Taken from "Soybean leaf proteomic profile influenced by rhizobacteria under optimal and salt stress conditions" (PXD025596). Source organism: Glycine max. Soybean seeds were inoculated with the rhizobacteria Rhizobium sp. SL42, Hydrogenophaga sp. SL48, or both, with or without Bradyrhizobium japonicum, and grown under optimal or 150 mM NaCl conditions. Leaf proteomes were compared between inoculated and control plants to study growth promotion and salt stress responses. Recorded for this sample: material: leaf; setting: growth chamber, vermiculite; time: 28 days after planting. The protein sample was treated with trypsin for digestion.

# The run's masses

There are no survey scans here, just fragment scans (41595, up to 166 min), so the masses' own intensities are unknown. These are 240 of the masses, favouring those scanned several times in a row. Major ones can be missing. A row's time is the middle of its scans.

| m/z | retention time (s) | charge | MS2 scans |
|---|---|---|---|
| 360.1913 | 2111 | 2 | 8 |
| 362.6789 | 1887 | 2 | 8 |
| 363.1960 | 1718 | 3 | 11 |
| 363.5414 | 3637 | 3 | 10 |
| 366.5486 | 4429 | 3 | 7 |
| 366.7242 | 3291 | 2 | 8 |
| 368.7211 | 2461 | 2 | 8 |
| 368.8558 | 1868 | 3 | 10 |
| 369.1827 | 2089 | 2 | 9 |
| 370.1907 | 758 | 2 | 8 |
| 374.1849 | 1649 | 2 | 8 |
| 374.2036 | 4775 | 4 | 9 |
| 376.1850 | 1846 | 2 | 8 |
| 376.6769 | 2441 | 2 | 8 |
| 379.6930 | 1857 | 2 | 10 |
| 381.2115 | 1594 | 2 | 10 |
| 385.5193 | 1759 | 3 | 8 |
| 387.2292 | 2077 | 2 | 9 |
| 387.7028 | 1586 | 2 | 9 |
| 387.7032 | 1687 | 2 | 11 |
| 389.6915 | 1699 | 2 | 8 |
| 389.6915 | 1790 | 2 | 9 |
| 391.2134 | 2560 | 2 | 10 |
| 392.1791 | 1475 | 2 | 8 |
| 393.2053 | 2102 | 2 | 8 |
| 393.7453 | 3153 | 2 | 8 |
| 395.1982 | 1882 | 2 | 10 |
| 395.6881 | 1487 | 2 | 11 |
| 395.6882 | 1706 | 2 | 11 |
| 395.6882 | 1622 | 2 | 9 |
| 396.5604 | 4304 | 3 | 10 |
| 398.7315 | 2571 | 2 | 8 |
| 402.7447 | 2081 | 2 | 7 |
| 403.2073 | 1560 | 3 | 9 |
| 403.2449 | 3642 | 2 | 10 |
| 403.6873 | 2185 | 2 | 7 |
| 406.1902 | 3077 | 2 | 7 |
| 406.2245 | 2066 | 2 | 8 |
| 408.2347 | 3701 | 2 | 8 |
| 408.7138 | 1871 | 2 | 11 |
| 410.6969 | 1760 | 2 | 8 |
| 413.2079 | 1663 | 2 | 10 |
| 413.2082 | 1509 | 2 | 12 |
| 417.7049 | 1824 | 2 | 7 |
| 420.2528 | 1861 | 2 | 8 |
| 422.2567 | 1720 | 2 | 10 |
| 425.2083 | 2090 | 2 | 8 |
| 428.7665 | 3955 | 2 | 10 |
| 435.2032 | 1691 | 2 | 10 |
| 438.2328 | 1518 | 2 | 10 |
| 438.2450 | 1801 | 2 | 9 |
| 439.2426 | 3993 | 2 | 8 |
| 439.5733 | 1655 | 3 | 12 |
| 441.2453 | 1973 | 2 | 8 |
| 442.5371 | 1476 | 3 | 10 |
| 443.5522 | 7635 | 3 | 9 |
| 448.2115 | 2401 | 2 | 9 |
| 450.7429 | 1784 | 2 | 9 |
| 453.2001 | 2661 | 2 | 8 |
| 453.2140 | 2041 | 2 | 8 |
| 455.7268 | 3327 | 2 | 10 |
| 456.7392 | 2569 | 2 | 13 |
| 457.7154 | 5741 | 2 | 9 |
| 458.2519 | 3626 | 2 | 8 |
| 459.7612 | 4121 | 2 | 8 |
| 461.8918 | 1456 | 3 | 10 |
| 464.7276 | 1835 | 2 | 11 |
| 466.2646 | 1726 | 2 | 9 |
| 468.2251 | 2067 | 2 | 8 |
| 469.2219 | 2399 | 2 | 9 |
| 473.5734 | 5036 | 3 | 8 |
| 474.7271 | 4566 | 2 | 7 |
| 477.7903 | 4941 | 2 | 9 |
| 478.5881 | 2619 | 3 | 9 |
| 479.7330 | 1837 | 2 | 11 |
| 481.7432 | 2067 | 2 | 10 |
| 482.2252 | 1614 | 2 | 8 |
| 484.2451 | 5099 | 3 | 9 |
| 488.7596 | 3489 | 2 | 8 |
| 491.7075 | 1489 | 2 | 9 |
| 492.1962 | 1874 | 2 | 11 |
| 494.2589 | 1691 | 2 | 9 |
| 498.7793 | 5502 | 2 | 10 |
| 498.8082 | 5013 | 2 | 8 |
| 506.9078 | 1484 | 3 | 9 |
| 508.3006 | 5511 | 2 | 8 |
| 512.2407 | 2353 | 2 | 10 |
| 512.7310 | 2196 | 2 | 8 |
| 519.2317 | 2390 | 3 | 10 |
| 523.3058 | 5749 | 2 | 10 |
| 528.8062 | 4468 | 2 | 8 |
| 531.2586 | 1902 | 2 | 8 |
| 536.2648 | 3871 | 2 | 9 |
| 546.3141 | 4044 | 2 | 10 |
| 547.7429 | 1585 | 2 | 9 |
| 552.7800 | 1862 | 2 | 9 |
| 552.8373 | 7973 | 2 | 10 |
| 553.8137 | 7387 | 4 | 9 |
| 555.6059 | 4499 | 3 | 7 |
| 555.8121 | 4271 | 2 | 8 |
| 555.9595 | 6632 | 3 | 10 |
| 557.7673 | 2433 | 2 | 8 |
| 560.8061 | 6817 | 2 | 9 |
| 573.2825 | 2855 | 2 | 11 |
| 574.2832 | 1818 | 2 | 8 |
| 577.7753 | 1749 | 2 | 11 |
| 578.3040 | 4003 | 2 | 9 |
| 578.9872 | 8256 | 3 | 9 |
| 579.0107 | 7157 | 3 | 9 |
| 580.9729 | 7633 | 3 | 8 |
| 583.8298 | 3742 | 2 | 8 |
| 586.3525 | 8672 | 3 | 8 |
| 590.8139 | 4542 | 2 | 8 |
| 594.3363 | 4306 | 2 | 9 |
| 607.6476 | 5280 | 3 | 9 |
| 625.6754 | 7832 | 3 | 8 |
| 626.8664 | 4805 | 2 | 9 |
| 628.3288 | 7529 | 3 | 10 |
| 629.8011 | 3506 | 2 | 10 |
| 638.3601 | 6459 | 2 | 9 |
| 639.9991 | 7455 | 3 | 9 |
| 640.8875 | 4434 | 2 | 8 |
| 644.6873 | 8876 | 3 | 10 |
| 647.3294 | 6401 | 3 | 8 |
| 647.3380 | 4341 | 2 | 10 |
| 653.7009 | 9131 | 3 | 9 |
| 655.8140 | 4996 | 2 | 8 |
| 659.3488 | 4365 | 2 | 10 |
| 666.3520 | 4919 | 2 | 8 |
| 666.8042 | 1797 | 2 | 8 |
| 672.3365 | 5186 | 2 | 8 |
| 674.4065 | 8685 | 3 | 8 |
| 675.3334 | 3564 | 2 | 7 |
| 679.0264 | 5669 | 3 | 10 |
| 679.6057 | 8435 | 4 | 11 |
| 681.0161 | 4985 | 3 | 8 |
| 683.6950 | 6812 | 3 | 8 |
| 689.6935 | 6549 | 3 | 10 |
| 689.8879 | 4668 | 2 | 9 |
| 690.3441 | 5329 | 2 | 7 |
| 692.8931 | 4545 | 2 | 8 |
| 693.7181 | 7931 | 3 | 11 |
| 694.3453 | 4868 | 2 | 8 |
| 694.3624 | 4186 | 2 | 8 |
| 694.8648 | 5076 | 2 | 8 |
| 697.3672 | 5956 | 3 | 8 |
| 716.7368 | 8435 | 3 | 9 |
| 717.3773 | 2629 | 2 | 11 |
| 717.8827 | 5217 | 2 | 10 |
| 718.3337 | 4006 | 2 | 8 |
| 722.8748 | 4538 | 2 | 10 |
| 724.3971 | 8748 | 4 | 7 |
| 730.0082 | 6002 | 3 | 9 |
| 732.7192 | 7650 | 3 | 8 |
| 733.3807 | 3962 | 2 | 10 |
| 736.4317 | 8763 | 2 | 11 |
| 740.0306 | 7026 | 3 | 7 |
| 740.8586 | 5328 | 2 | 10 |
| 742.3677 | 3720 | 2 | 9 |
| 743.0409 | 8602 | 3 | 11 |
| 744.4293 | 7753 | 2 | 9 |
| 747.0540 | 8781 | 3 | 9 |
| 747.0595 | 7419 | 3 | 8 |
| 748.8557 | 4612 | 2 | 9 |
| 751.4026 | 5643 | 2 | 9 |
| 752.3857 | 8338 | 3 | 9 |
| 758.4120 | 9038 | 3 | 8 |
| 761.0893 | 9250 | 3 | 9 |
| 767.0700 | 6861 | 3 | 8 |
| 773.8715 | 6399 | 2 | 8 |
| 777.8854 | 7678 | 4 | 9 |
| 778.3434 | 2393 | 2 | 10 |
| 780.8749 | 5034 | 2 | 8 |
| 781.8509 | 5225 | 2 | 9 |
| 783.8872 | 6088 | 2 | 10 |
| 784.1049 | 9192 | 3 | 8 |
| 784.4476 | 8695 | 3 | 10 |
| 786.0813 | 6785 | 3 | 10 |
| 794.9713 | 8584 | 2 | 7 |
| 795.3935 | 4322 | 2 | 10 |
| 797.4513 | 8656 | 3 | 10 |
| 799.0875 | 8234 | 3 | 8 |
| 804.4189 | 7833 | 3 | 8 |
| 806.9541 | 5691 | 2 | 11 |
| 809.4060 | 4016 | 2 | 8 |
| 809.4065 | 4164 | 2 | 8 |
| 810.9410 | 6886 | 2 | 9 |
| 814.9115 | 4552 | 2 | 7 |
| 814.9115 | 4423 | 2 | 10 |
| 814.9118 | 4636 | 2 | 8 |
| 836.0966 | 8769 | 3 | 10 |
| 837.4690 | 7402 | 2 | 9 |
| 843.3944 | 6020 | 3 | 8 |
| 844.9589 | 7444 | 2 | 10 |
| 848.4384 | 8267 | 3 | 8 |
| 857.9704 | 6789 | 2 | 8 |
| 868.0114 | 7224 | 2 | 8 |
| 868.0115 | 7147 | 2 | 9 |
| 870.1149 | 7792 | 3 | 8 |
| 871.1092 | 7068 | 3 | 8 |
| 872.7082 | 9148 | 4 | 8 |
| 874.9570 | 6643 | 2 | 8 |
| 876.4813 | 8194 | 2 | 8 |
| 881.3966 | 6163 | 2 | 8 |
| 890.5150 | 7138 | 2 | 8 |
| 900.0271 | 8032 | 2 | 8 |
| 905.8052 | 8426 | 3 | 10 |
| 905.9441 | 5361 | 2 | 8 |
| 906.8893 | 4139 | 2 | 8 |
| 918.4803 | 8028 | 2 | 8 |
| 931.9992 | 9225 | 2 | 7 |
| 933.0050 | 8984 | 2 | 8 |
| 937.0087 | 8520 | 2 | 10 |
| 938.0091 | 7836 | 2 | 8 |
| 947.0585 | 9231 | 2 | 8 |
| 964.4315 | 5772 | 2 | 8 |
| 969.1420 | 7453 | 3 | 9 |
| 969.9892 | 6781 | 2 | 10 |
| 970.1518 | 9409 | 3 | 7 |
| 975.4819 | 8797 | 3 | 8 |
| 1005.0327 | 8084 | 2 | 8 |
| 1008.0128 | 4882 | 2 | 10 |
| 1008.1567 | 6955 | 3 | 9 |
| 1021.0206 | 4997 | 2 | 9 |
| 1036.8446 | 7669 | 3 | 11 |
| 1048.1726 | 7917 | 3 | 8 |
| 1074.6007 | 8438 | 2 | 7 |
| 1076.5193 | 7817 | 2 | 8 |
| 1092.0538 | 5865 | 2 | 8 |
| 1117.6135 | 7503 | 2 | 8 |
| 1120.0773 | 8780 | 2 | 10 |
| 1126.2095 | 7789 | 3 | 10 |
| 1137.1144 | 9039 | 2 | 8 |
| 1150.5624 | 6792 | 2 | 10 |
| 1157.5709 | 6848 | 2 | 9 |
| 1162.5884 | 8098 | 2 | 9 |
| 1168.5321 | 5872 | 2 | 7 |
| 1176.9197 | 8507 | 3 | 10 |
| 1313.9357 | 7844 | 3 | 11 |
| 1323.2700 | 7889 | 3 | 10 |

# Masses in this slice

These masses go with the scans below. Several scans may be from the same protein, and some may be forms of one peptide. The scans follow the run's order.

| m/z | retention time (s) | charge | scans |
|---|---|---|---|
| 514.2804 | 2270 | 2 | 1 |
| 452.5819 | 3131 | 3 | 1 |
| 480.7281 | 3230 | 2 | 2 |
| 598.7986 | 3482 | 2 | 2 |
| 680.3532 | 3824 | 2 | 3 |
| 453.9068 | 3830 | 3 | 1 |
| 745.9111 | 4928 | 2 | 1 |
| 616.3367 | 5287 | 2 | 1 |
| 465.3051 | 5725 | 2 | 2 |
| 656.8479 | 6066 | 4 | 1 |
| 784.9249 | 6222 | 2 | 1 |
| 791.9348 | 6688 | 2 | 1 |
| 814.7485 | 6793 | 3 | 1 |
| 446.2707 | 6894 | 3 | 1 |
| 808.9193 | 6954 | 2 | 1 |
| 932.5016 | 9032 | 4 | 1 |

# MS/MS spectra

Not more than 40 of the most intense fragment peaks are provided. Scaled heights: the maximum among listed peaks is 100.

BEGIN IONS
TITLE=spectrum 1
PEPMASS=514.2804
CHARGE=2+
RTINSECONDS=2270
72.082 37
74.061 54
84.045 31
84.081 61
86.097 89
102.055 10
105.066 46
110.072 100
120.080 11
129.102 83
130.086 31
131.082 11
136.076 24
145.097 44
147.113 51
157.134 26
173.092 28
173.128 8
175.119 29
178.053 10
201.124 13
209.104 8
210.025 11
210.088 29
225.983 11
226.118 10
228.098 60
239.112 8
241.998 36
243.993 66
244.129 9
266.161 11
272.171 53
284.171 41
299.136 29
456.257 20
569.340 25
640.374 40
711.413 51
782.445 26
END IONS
ID: GSTAAAITAHK - high
Fragment ions:
mz,ion
74.061,immonium T
84.081,immonium K-NH3
86.097,immonium L/I
110.072,immonium H
129.102,y1-H2O
130.086,y1-NH3
145.097,int TA-CO
147.113,y1
173.092,int TA
209.104,int AH
226.118,int TAA-H2O
228.098,b3-H2O
244.129,int TAA
266.161,y2-H2O
284.171,y2
299.136,b4-H2O
456.257,y4
569.340,y5
640.374,y6
711.413,y7
782.445,y8

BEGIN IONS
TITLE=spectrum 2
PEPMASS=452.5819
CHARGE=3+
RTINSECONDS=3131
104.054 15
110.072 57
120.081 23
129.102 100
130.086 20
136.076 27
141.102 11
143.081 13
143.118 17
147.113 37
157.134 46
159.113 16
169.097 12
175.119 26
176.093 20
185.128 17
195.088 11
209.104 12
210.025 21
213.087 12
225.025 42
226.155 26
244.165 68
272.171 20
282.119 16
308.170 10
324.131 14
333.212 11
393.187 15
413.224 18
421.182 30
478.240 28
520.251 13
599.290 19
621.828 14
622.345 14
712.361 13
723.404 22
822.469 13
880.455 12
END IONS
ID: IPDAHVTSYKPK - high
Fragment ions:
mz,ion
110.072,immonium H
129.102,y1-H2O
130.086,y1-NH3
136.076,immonium Y
147.113,y1
226.155,y2-H2O
244.165,y2
308.170,int AHV
324.131,int DAH
421.182,int PDAH
520.251,int PDAHV
621.828,y11++
723.404,y6
822.469,y7
Further peaks fit a co-eluting peptide: HGSPVPALADHTR [z=3] - y1 175.119, b2 195.088, b3 282.119, y3 413.224, b5 478.240, y5 599.290

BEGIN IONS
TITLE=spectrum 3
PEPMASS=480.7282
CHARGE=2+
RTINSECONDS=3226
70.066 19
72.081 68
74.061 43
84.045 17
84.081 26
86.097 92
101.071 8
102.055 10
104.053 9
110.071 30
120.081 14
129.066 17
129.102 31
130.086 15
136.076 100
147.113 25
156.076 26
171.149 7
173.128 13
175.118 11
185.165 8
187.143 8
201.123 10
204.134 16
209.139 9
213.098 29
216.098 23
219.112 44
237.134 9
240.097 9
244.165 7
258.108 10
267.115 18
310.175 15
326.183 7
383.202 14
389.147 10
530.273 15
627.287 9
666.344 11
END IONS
ID: YMEQVYK - fairly high
Fragment ions:
mz,ion
72.081,immonium V
84.045,immonium E-H2O
84.081,immonium K-NH3
101.071,immonium Q
102.055,immonium E
104.053,immonium M
129.102,y1-H2O
130.086,y1-NH3
136.076,immonium Y
147.113,y1
267.115,a2
310.175,y2
389.147,int MEQ
666.344,y5

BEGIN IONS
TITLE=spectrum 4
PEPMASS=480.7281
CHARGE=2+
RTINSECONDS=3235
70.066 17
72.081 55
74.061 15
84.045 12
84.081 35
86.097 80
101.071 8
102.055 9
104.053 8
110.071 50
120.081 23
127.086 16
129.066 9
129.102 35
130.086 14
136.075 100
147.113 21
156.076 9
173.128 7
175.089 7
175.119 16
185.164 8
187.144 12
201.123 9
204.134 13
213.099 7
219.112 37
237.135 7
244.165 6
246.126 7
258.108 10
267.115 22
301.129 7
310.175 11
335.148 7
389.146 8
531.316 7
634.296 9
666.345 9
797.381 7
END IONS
The same precursor as scan 3 and at about the same time. The peaks in common include scan 3's y1, y2 and y5.
ID: YMEQVYK - fairly high
Fragment ions:
mz,ion
72.081,immonium V
84.045,immonium E-H2O
84.081,immonium K-NH3
101.071,immonium Q
102.055,immonium E
104.053,immonium M
129.102,y1-H2O
130.086,y1-NH3
136.075,immonium Y
147.113,y1
267.115,a2
310.175,y2
389.146,int MEQ
666.345,y5
797.381,y6

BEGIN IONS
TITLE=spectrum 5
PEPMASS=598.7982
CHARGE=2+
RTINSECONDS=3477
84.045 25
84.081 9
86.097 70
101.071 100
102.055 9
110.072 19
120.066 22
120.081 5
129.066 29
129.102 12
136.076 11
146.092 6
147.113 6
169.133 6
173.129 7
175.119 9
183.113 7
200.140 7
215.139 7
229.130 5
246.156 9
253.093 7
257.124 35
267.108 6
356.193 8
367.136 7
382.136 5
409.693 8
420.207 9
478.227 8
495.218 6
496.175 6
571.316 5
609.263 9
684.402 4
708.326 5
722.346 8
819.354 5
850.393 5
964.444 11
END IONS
ID: GAQVIEHDNLT - high
Fragment ions:
mz,ion
84.045,immonium E-H2O
86.097,immonium L/I
101.071,a2
102.055,y1-H2O
110.072,immonium H
120.066,y1
129.066,b2
215.139,y2-H2O
229.130,a3
253.093,int HD
257.124,b3
267.108,int EH
356.193,b4
367.136,int HDN
382.136,int EHD
495.218,int IEHD
496.175,int EHDN
964.444,b9

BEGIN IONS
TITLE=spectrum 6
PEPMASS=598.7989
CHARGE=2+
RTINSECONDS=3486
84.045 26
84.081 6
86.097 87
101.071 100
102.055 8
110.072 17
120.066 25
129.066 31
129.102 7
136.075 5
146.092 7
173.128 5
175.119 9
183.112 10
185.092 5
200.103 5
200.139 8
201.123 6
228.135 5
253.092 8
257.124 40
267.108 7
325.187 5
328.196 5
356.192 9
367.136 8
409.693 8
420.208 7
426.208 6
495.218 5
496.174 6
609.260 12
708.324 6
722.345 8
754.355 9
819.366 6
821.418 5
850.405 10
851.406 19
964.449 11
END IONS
Same precursor as scan 5 and at about the same time. Recurring here: scan 5's b2, b3, b4, b9 and y1.
ID: GAQVIEHDNLT - high
Fragment ions:
mz,ion
84.045,immonium E-H2O
86.097,immonium L/I
101.071,a2
102.055,y1-H2O
110.072,immonium H
120.066,y1
129.066,b2
200.103,int AQ
200.139,int QV-CO
228.135,int QV
253.092,int HD
257.124,b3
267.108,int EH
328.196,a4
356.192,b4
367.136,int HDN
495.218,int IEHD
850.405,b8
964.449,b9

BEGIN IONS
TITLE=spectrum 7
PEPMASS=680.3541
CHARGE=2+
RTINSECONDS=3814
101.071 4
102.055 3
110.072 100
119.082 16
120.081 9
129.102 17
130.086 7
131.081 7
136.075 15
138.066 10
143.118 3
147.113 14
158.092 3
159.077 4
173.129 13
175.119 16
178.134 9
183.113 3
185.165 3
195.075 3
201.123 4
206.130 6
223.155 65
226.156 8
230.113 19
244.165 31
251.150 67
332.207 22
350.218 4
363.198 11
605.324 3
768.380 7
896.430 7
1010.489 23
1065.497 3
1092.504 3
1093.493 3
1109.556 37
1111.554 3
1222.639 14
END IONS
ID: HLVNQYLESTR - high
Fragment ions:
mz,ion
101.071,immonium Q
102.055,immonium E
110.072,immonium H
136.075,immonium Y
158.092,y1-NH3
175.119,y1
223.155,a2
251.150,b2
332.207,b3-H2O
350.218,b3
363.198,y3
605.324,y5
768.380,y6
1010.489,y8
1109.556,y9
1222.639,y10

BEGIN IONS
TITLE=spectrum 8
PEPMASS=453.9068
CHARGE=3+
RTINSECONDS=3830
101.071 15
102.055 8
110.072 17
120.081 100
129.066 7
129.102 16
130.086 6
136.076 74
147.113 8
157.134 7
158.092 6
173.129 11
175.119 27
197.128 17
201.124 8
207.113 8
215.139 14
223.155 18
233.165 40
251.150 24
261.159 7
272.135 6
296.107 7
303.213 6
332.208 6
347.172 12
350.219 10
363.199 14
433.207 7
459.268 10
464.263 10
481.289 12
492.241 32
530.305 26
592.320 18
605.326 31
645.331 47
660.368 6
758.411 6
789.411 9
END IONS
The same neutral mass as scan 7, in a different charge state and at about the same time. Recurring here: scan 7's b2, b3, y1, y3 and y5.
ID: HLVNQYLESTR - high
Fragment ions:
mz,ion
101.071,immonium Q
102.055,immonium E
110.072,immonium H
136.076,immonium Y
158.092,y1-NH3
175.119,y1
223.155,a2
251.150,b2
332.208,b3-H2O
350.219,b3
363.199,y3
464.263,b4
492.241,y4
592.320,b5
605.326,y5

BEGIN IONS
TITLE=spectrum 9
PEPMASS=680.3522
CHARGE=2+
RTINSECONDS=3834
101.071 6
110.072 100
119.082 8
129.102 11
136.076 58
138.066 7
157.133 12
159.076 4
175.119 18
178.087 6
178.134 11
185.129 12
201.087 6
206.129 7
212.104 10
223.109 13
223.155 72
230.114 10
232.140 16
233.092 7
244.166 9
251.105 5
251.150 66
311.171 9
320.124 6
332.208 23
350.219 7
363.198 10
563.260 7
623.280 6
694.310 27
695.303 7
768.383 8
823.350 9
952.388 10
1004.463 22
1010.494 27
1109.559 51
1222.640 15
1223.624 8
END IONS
Same precursor as scan 7 and at about the same time. Shared peaks include scan 7's b2, b3, y1, y3, y6, y8, y9 and y10.
ID: HLVNQYLESTR - high
Fragment ions:
mz,ion
101.071,immonium Q
110.072,immonium H
136.076,immonium Y
175.119,y1
223.155,a2
251.150,b2
332.208,b3-H2O
350.219,b3
363.198,y3
768.383,y6
1010.494,y8
1109.559,y9
1222.640,y10

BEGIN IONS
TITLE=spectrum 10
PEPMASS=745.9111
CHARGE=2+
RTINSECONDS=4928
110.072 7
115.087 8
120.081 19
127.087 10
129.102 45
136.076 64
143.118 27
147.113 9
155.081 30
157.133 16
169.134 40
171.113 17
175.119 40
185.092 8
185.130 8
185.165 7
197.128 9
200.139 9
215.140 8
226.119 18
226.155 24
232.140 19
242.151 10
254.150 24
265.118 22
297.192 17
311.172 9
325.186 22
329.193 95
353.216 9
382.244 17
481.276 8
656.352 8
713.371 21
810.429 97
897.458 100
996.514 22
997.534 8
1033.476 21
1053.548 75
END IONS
ID: IAGPVGVSPGPMVPGR - high
Fragment ions:
mz,ion
127.087,int GP-CO
155.081,int GP
157.133,a2
169.134,int PV-CO
175.119,y1
185.092,int SP
185.130,b2
197.128,int PV
226.119,int AGP
232.140,y2
242.151,b3
254.150,int GPV
311.172,int GPVG
325.186,int AGPV
329.193,y3
353.216,int PVGV
656.352,y6
713.371,y7
810.429,y8
897.458,y9
996.514,y10
1053.548,y11

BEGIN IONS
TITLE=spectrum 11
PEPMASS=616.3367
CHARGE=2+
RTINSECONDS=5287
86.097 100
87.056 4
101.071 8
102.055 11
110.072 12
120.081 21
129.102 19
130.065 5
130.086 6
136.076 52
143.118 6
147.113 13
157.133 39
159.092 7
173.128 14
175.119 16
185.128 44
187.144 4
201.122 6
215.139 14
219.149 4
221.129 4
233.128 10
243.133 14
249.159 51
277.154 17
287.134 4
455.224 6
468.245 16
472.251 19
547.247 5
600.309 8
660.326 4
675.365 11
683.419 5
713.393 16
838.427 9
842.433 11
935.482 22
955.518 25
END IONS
ID: YILELQPAER - high
Fragment ions:
mz,ion
86.097,immonium L/I
101.071,immonium Q
102.055,immonium E
136.076,immonium Y
175.119,y1
215.139,int LE-CO
243.133,int LE
249.159,a2
277.154,b2
287.134,y2-NH3
455.224,y4-NH3
468.245,int ELQP
472.251,y4
600.309,y5
713.393,y6
842.433,y7
955.518,y8

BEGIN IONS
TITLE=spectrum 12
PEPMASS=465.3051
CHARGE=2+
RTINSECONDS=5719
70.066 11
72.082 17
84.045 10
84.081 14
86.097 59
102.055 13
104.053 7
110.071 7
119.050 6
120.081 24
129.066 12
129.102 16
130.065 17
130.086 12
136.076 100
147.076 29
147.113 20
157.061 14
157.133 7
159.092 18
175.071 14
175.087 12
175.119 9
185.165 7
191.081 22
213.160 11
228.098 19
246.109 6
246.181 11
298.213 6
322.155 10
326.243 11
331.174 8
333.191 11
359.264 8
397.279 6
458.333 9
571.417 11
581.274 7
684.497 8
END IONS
ID: SSALLVLVK - high
Fragment ions:
mz,ion
72.082,immonium V
84.081,immonium K-NH3
86.097,immonium L/I
129.102,y1-H2O
130.086,y1-NH3
147.076,a2
147.113,y1
157.061,b2-H2O
175.071,b2
228.098,b3-H2O
246.109,b3
246.181,y2
298.213,int ALL
326.243,int LLV
359.264,y3
397.279,int ALLV
458.333,y4
571.417,y5
684.497,y6

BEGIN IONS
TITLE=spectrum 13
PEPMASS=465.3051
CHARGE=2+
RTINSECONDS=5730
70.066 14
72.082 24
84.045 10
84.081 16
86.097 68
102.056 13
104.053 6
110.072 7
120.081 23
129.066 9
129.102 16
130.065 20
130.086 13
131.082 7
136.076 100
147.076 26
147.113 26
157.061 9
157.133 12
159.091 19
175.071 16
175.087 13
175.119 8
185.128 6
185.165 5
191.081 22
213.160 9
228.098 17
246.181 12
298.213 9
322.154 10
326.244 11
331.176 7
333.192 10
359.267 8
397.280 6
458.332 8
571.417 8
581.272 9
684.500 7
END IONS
The same precursor as scan 12 and at about the same time. Recurring here: that scan's b2, y1, y2, y3, y4, y5 and y6.
ID: SSALLVLVK - high
Fragment ions:
mz,ion
72.082,immonium V
84.081,immonium K-NH3
86.097,immonium L/I
129.102,y1-H2O
130.086,y1-NH3
147.076,a2
147.113,y1
157.061,b2-H2O
175.071,b2
228.098,b3-H2O
246.181,y2
298.213,int ALL
326.244,int LLV
359.267,y3
397.280,int ALLV
458.332,y4
571.417,y5
684.500,y6

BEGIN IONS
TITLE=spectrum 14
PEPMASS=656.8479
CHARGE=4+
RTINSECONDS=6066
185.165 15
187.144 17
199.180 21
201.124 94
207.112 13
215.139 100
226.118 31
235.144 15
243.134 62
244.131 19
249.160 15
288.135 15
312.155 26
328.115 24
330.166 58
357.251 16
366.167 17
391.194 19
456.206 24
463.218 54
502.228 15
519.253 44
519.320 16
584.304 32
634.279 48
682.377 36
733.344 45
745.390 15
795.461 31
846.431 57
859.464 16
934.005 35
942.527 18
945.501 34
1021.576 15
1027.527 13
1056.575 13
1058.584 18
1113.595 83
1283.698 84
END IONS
ID: LESLEWPDDKKPQIVLVDQSER - high
Fragment ions:
mz,ion
201.124,int SL
215.139,a2
226.118,int PQ
243.134,b2
244.131,int DK
312.155,b3-H2O
328.115,int PDD
330.166,b3
391.194,y3
456.206,int PDDK
502.228,y4-NH3
519.253,y4
584.304,int PDDKK
634.279,y5
733.344,y6
745.390,b19+++
846.431,y7
934.005,y16++
945.501,y8
1058.584,y9
1283.698,y11

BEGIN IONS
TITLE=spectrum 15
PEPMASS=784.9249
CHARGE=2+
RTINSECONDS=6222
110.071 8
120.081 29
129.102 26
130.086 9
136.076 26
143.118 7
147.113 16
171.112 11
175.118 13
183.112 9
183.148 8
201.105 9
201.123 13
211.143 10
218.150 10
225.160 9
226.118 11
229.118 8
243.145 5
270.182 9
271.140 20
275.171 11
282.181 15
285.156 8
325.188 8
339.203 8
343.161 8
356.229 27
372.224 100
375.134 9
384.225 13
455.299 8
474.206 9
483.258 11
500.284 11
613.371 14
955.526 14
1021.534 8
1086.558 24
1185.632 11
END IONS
ID: GGVGLVMNEVLQPGAK - high
Fragment ions:
mz,ion
129.102,y1-H2O
130.086,y1-NH3
143.118,int GL-CO
147.113,y1
171.112,int GL
201.123,y2-NH3
218.150,y2
226.118,int QP
229.118,int EV
243.145,a4
270.182,int VGL
271.140,b4
275.171,y3
339.203,int LQP
343.161,int NEV
356.229,a5
372.224,y4
375.134,int MNE
384.225,b5
483.258,y5-NH3
500.284,y5
613.371,y6
955.526,y9
1086.558,y10
1185.632,y11

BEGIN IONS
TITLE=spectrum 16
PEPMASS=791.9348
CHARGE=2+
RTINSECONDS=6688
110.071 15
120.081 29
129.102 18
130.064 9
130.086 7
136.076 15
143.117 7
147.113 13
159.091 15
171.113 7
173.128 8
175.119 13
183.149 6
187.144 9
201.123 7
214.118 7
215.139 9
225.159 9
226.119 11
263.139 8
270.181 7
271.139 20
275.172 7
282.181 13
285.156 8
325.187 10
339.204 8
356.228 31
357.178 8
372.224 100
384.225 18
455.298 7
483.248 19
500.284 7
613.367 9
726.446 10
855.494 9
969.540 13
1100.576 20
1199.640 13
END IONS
ID: GGVGLVMNELLQPGAK - high
Fragment ions:
mz,ion
129.102,y1-H2O
130.086,y1-NH3
143.117,int GL-CO
147.113,y1
171.113,int GL
201.123,y2-NH3
214.118,b3
226.119,int QP
270.181,int VGL
271.139,b4
275.172,y3
339.204,int LQP
356.228,a5
357.178,int NEL
372.224,y4
384.225,b5
500.284,y5
613.367,y6
726.446,y7
855.494,y8
969.540,y9
1100.576,y10
1199.640,y11

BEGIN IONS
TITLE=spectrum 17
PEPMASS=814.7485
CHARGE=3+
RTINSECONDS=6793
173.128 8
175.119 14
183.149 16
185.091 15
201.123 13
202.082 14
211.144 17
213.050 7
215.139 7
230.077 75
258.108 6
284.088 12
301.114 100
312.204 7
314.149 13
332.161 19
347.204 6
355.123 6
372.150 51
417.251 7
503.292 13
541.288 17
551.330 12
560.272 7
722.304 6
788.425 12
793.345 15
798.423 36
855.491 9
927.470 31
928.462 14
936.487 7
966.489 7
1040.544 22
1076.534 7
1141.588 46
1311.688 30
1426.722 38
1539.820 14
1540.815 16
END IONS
ID: NDAAISPSFIDGLTLEGSIGHTAR - high
Fragment ions:
mz,ion
173.128,int IS-CO
175.119,y1
185.091,int SP
201.123,int IS
202.082,a2
213.050,b2-NH3
215.139,int LT
230.077,b2
258.108,int DAA
284.088,b3-NH3
301.114,b3
314.149,int PSF-H2O
332.161,int PSF
347.204,y3
355.123,b4-NH3
372.150,b4
541.288,y5
560.272,int PSFID
798.423,y8
927.470,y9
1040.544,y10
1141.588,y11
1311.688,y13
1426.722,y14
1539.820,y15
1540.815,y15 iso1

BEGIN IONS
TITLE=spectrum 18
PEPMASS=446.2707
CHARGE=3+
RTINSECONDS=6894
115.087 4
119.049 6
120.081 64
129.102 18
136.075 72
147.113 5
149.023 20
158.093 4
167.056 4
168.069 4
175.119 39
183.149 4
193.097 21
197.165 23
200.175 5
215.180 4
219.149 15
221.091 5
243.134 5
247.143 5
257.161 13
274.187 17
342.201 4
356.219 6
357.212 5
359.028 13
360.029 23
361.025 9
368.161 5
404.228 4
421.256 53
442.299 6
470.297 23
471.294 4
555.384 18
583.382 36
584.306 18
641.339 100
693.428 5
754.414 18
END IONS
ID: KVELLLGYFVR - high
Fragment ions:
mz,ion
120.081,immonium F
136.075,immonium Y
158.093,y1-NH3
175.119,y1
193.097,int GY-CO
200.175,a2
219.149,int FV-CO
221.091,int GY
243.134,int EL
247.143,int FV
257.161,y2-NH3
274.187,y2
342.201,int VEL
356.219,int ELL
357.212,b3
368.161,int GYF
404.228,y3-NH3
421.256,y3
442.299,a4
470.297,b4
555.384,a5
583.382,b5
641.339,y5

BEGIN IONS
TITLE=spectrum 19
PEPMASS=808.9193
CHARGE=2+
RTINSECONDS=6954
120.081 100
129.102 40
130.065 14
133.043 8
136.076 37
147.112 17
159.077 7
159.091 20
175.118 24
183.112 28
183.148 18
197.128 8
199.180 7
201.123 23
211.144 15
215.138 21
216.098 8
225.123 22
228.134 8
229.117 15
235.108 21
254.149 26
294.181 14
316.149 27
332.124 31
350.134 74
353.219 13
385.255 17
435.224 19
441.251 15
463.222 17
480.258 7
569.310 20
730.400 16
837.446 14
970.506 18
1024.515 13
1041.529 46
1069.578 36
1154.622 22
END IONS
ID: FSDLLANTSVQFFK - high
Fragment ions:
mz,ion
120.081,immonium F
129.102,y1-H2O
147.112,y1
201.123,int DL-CO
216.098,int NT
228.134,int VQ
229.117,int DL
235.108,b2
294.181,y2
316.149,int SDL
332.124,b3-H2O
350.134,b3
435.224,a4
441.251,y3
463.222,b4
569.310,y4
970.506,y8
1024.515,y9-NH3
1041.529,y9
1154.622,y10

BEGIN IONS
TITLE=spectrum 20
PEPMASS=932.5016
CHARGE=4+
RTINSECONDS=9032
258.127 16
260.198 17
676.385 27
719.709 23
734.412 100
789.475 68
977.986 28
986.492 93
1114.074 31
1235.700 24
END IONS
ID: ESLGTLKPYFNHESPVTAIAAIQELEVLSTLDLK - low
Fragment ions:
mz,ion
260.198,y2
676.385,y6
789.475,y7
977.986,b18-NH3++
986.492,b18++
1114.074,b21++

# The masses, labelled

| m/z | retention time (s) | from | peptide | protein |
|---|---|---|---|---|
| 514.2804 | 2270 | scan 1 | GSTAAAITAHK | AT-1SNBP |
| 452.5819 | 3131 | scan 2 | IPDAHVTSYKPK | Uncharacterized protein (A0A0R0FL97) |
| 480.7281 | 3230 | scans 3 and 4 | YMEQVYK | AT-1SNBP |
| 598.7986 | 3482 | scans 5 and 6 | GAQVIEHDNLT | Uncharacterized protein (A0A0R0FL97) |
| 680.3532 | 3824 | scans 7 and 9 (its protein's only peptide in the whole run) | HLVNQYLESTR | Uncharacterized protein (I1KIW8) (rests on one peptide) |
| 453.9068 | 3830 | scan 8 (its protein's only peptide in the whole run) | HLVNQYLESTR | Uncharacterized protein (I1KIW8) (rests on one peptide) |
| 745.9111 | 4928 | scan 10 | IAGPVGVSPGPMVPGR | AT-1SNBP |
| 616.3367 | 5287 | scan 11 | YILELQPAER | demethylphylloquinone reductase (I1K526) |
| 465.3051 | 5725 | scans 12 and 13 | SSALLVLVK | a variant or close relative of AT-1SNBP |
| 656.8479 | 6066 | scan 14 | LESLEWPDDKKPQIVLVDQSER | demethylphylloquinone reductase (I1K526) |
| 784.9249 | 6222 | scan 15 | GGVGLVMNEVLQPGAK | Uncharacterized protein (A0A0R0FL97) |
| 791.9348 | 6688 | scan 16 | GGVGLVMNELLQPGAK | a variant or close relative of Uncharacterized protein (A0A0R0FL97) |
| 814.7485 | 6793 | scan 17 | NDAAISPSFIDGLTLEGSIGHTAR | demethylphylloquinone reductase (I1K526) |
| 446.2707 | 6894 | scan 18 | KVELLLGYFVR | demethylphylloquinone reductase (I1K526) |
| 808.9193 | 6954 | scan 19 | FSDLLANTSVQFFK | demethylphylloquinone reductase (I1K526) |
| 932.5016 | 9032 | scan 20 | ESLGTLKPYFNHESPVTAIAAIQELEVLSTLDLK (uncertain) | AT-1SNBP, if the peptide is right |

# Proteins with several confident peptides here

- Scans 1, 3, 4, 10, 12 and 13: 4 peptides of HMG I/Y like protein (AT-1SNBP, Q93YH8) or of its close relatives. Scan 20 may belong here too.
- Scans 2, 5, 6, 15 and 16: 4 peptides of Uncharacterized protein (LOC100805680, A0A0R0FL97) or of its close relatives.
- Scans 11, 14, 17, 18 and 19: 5 peptides of demethylphylloquinone reductase (LOC100795521, I1K526). These scans cover residues 106-127, 151-164, 310-320, 351-360 and 477-500 of its 544 residues.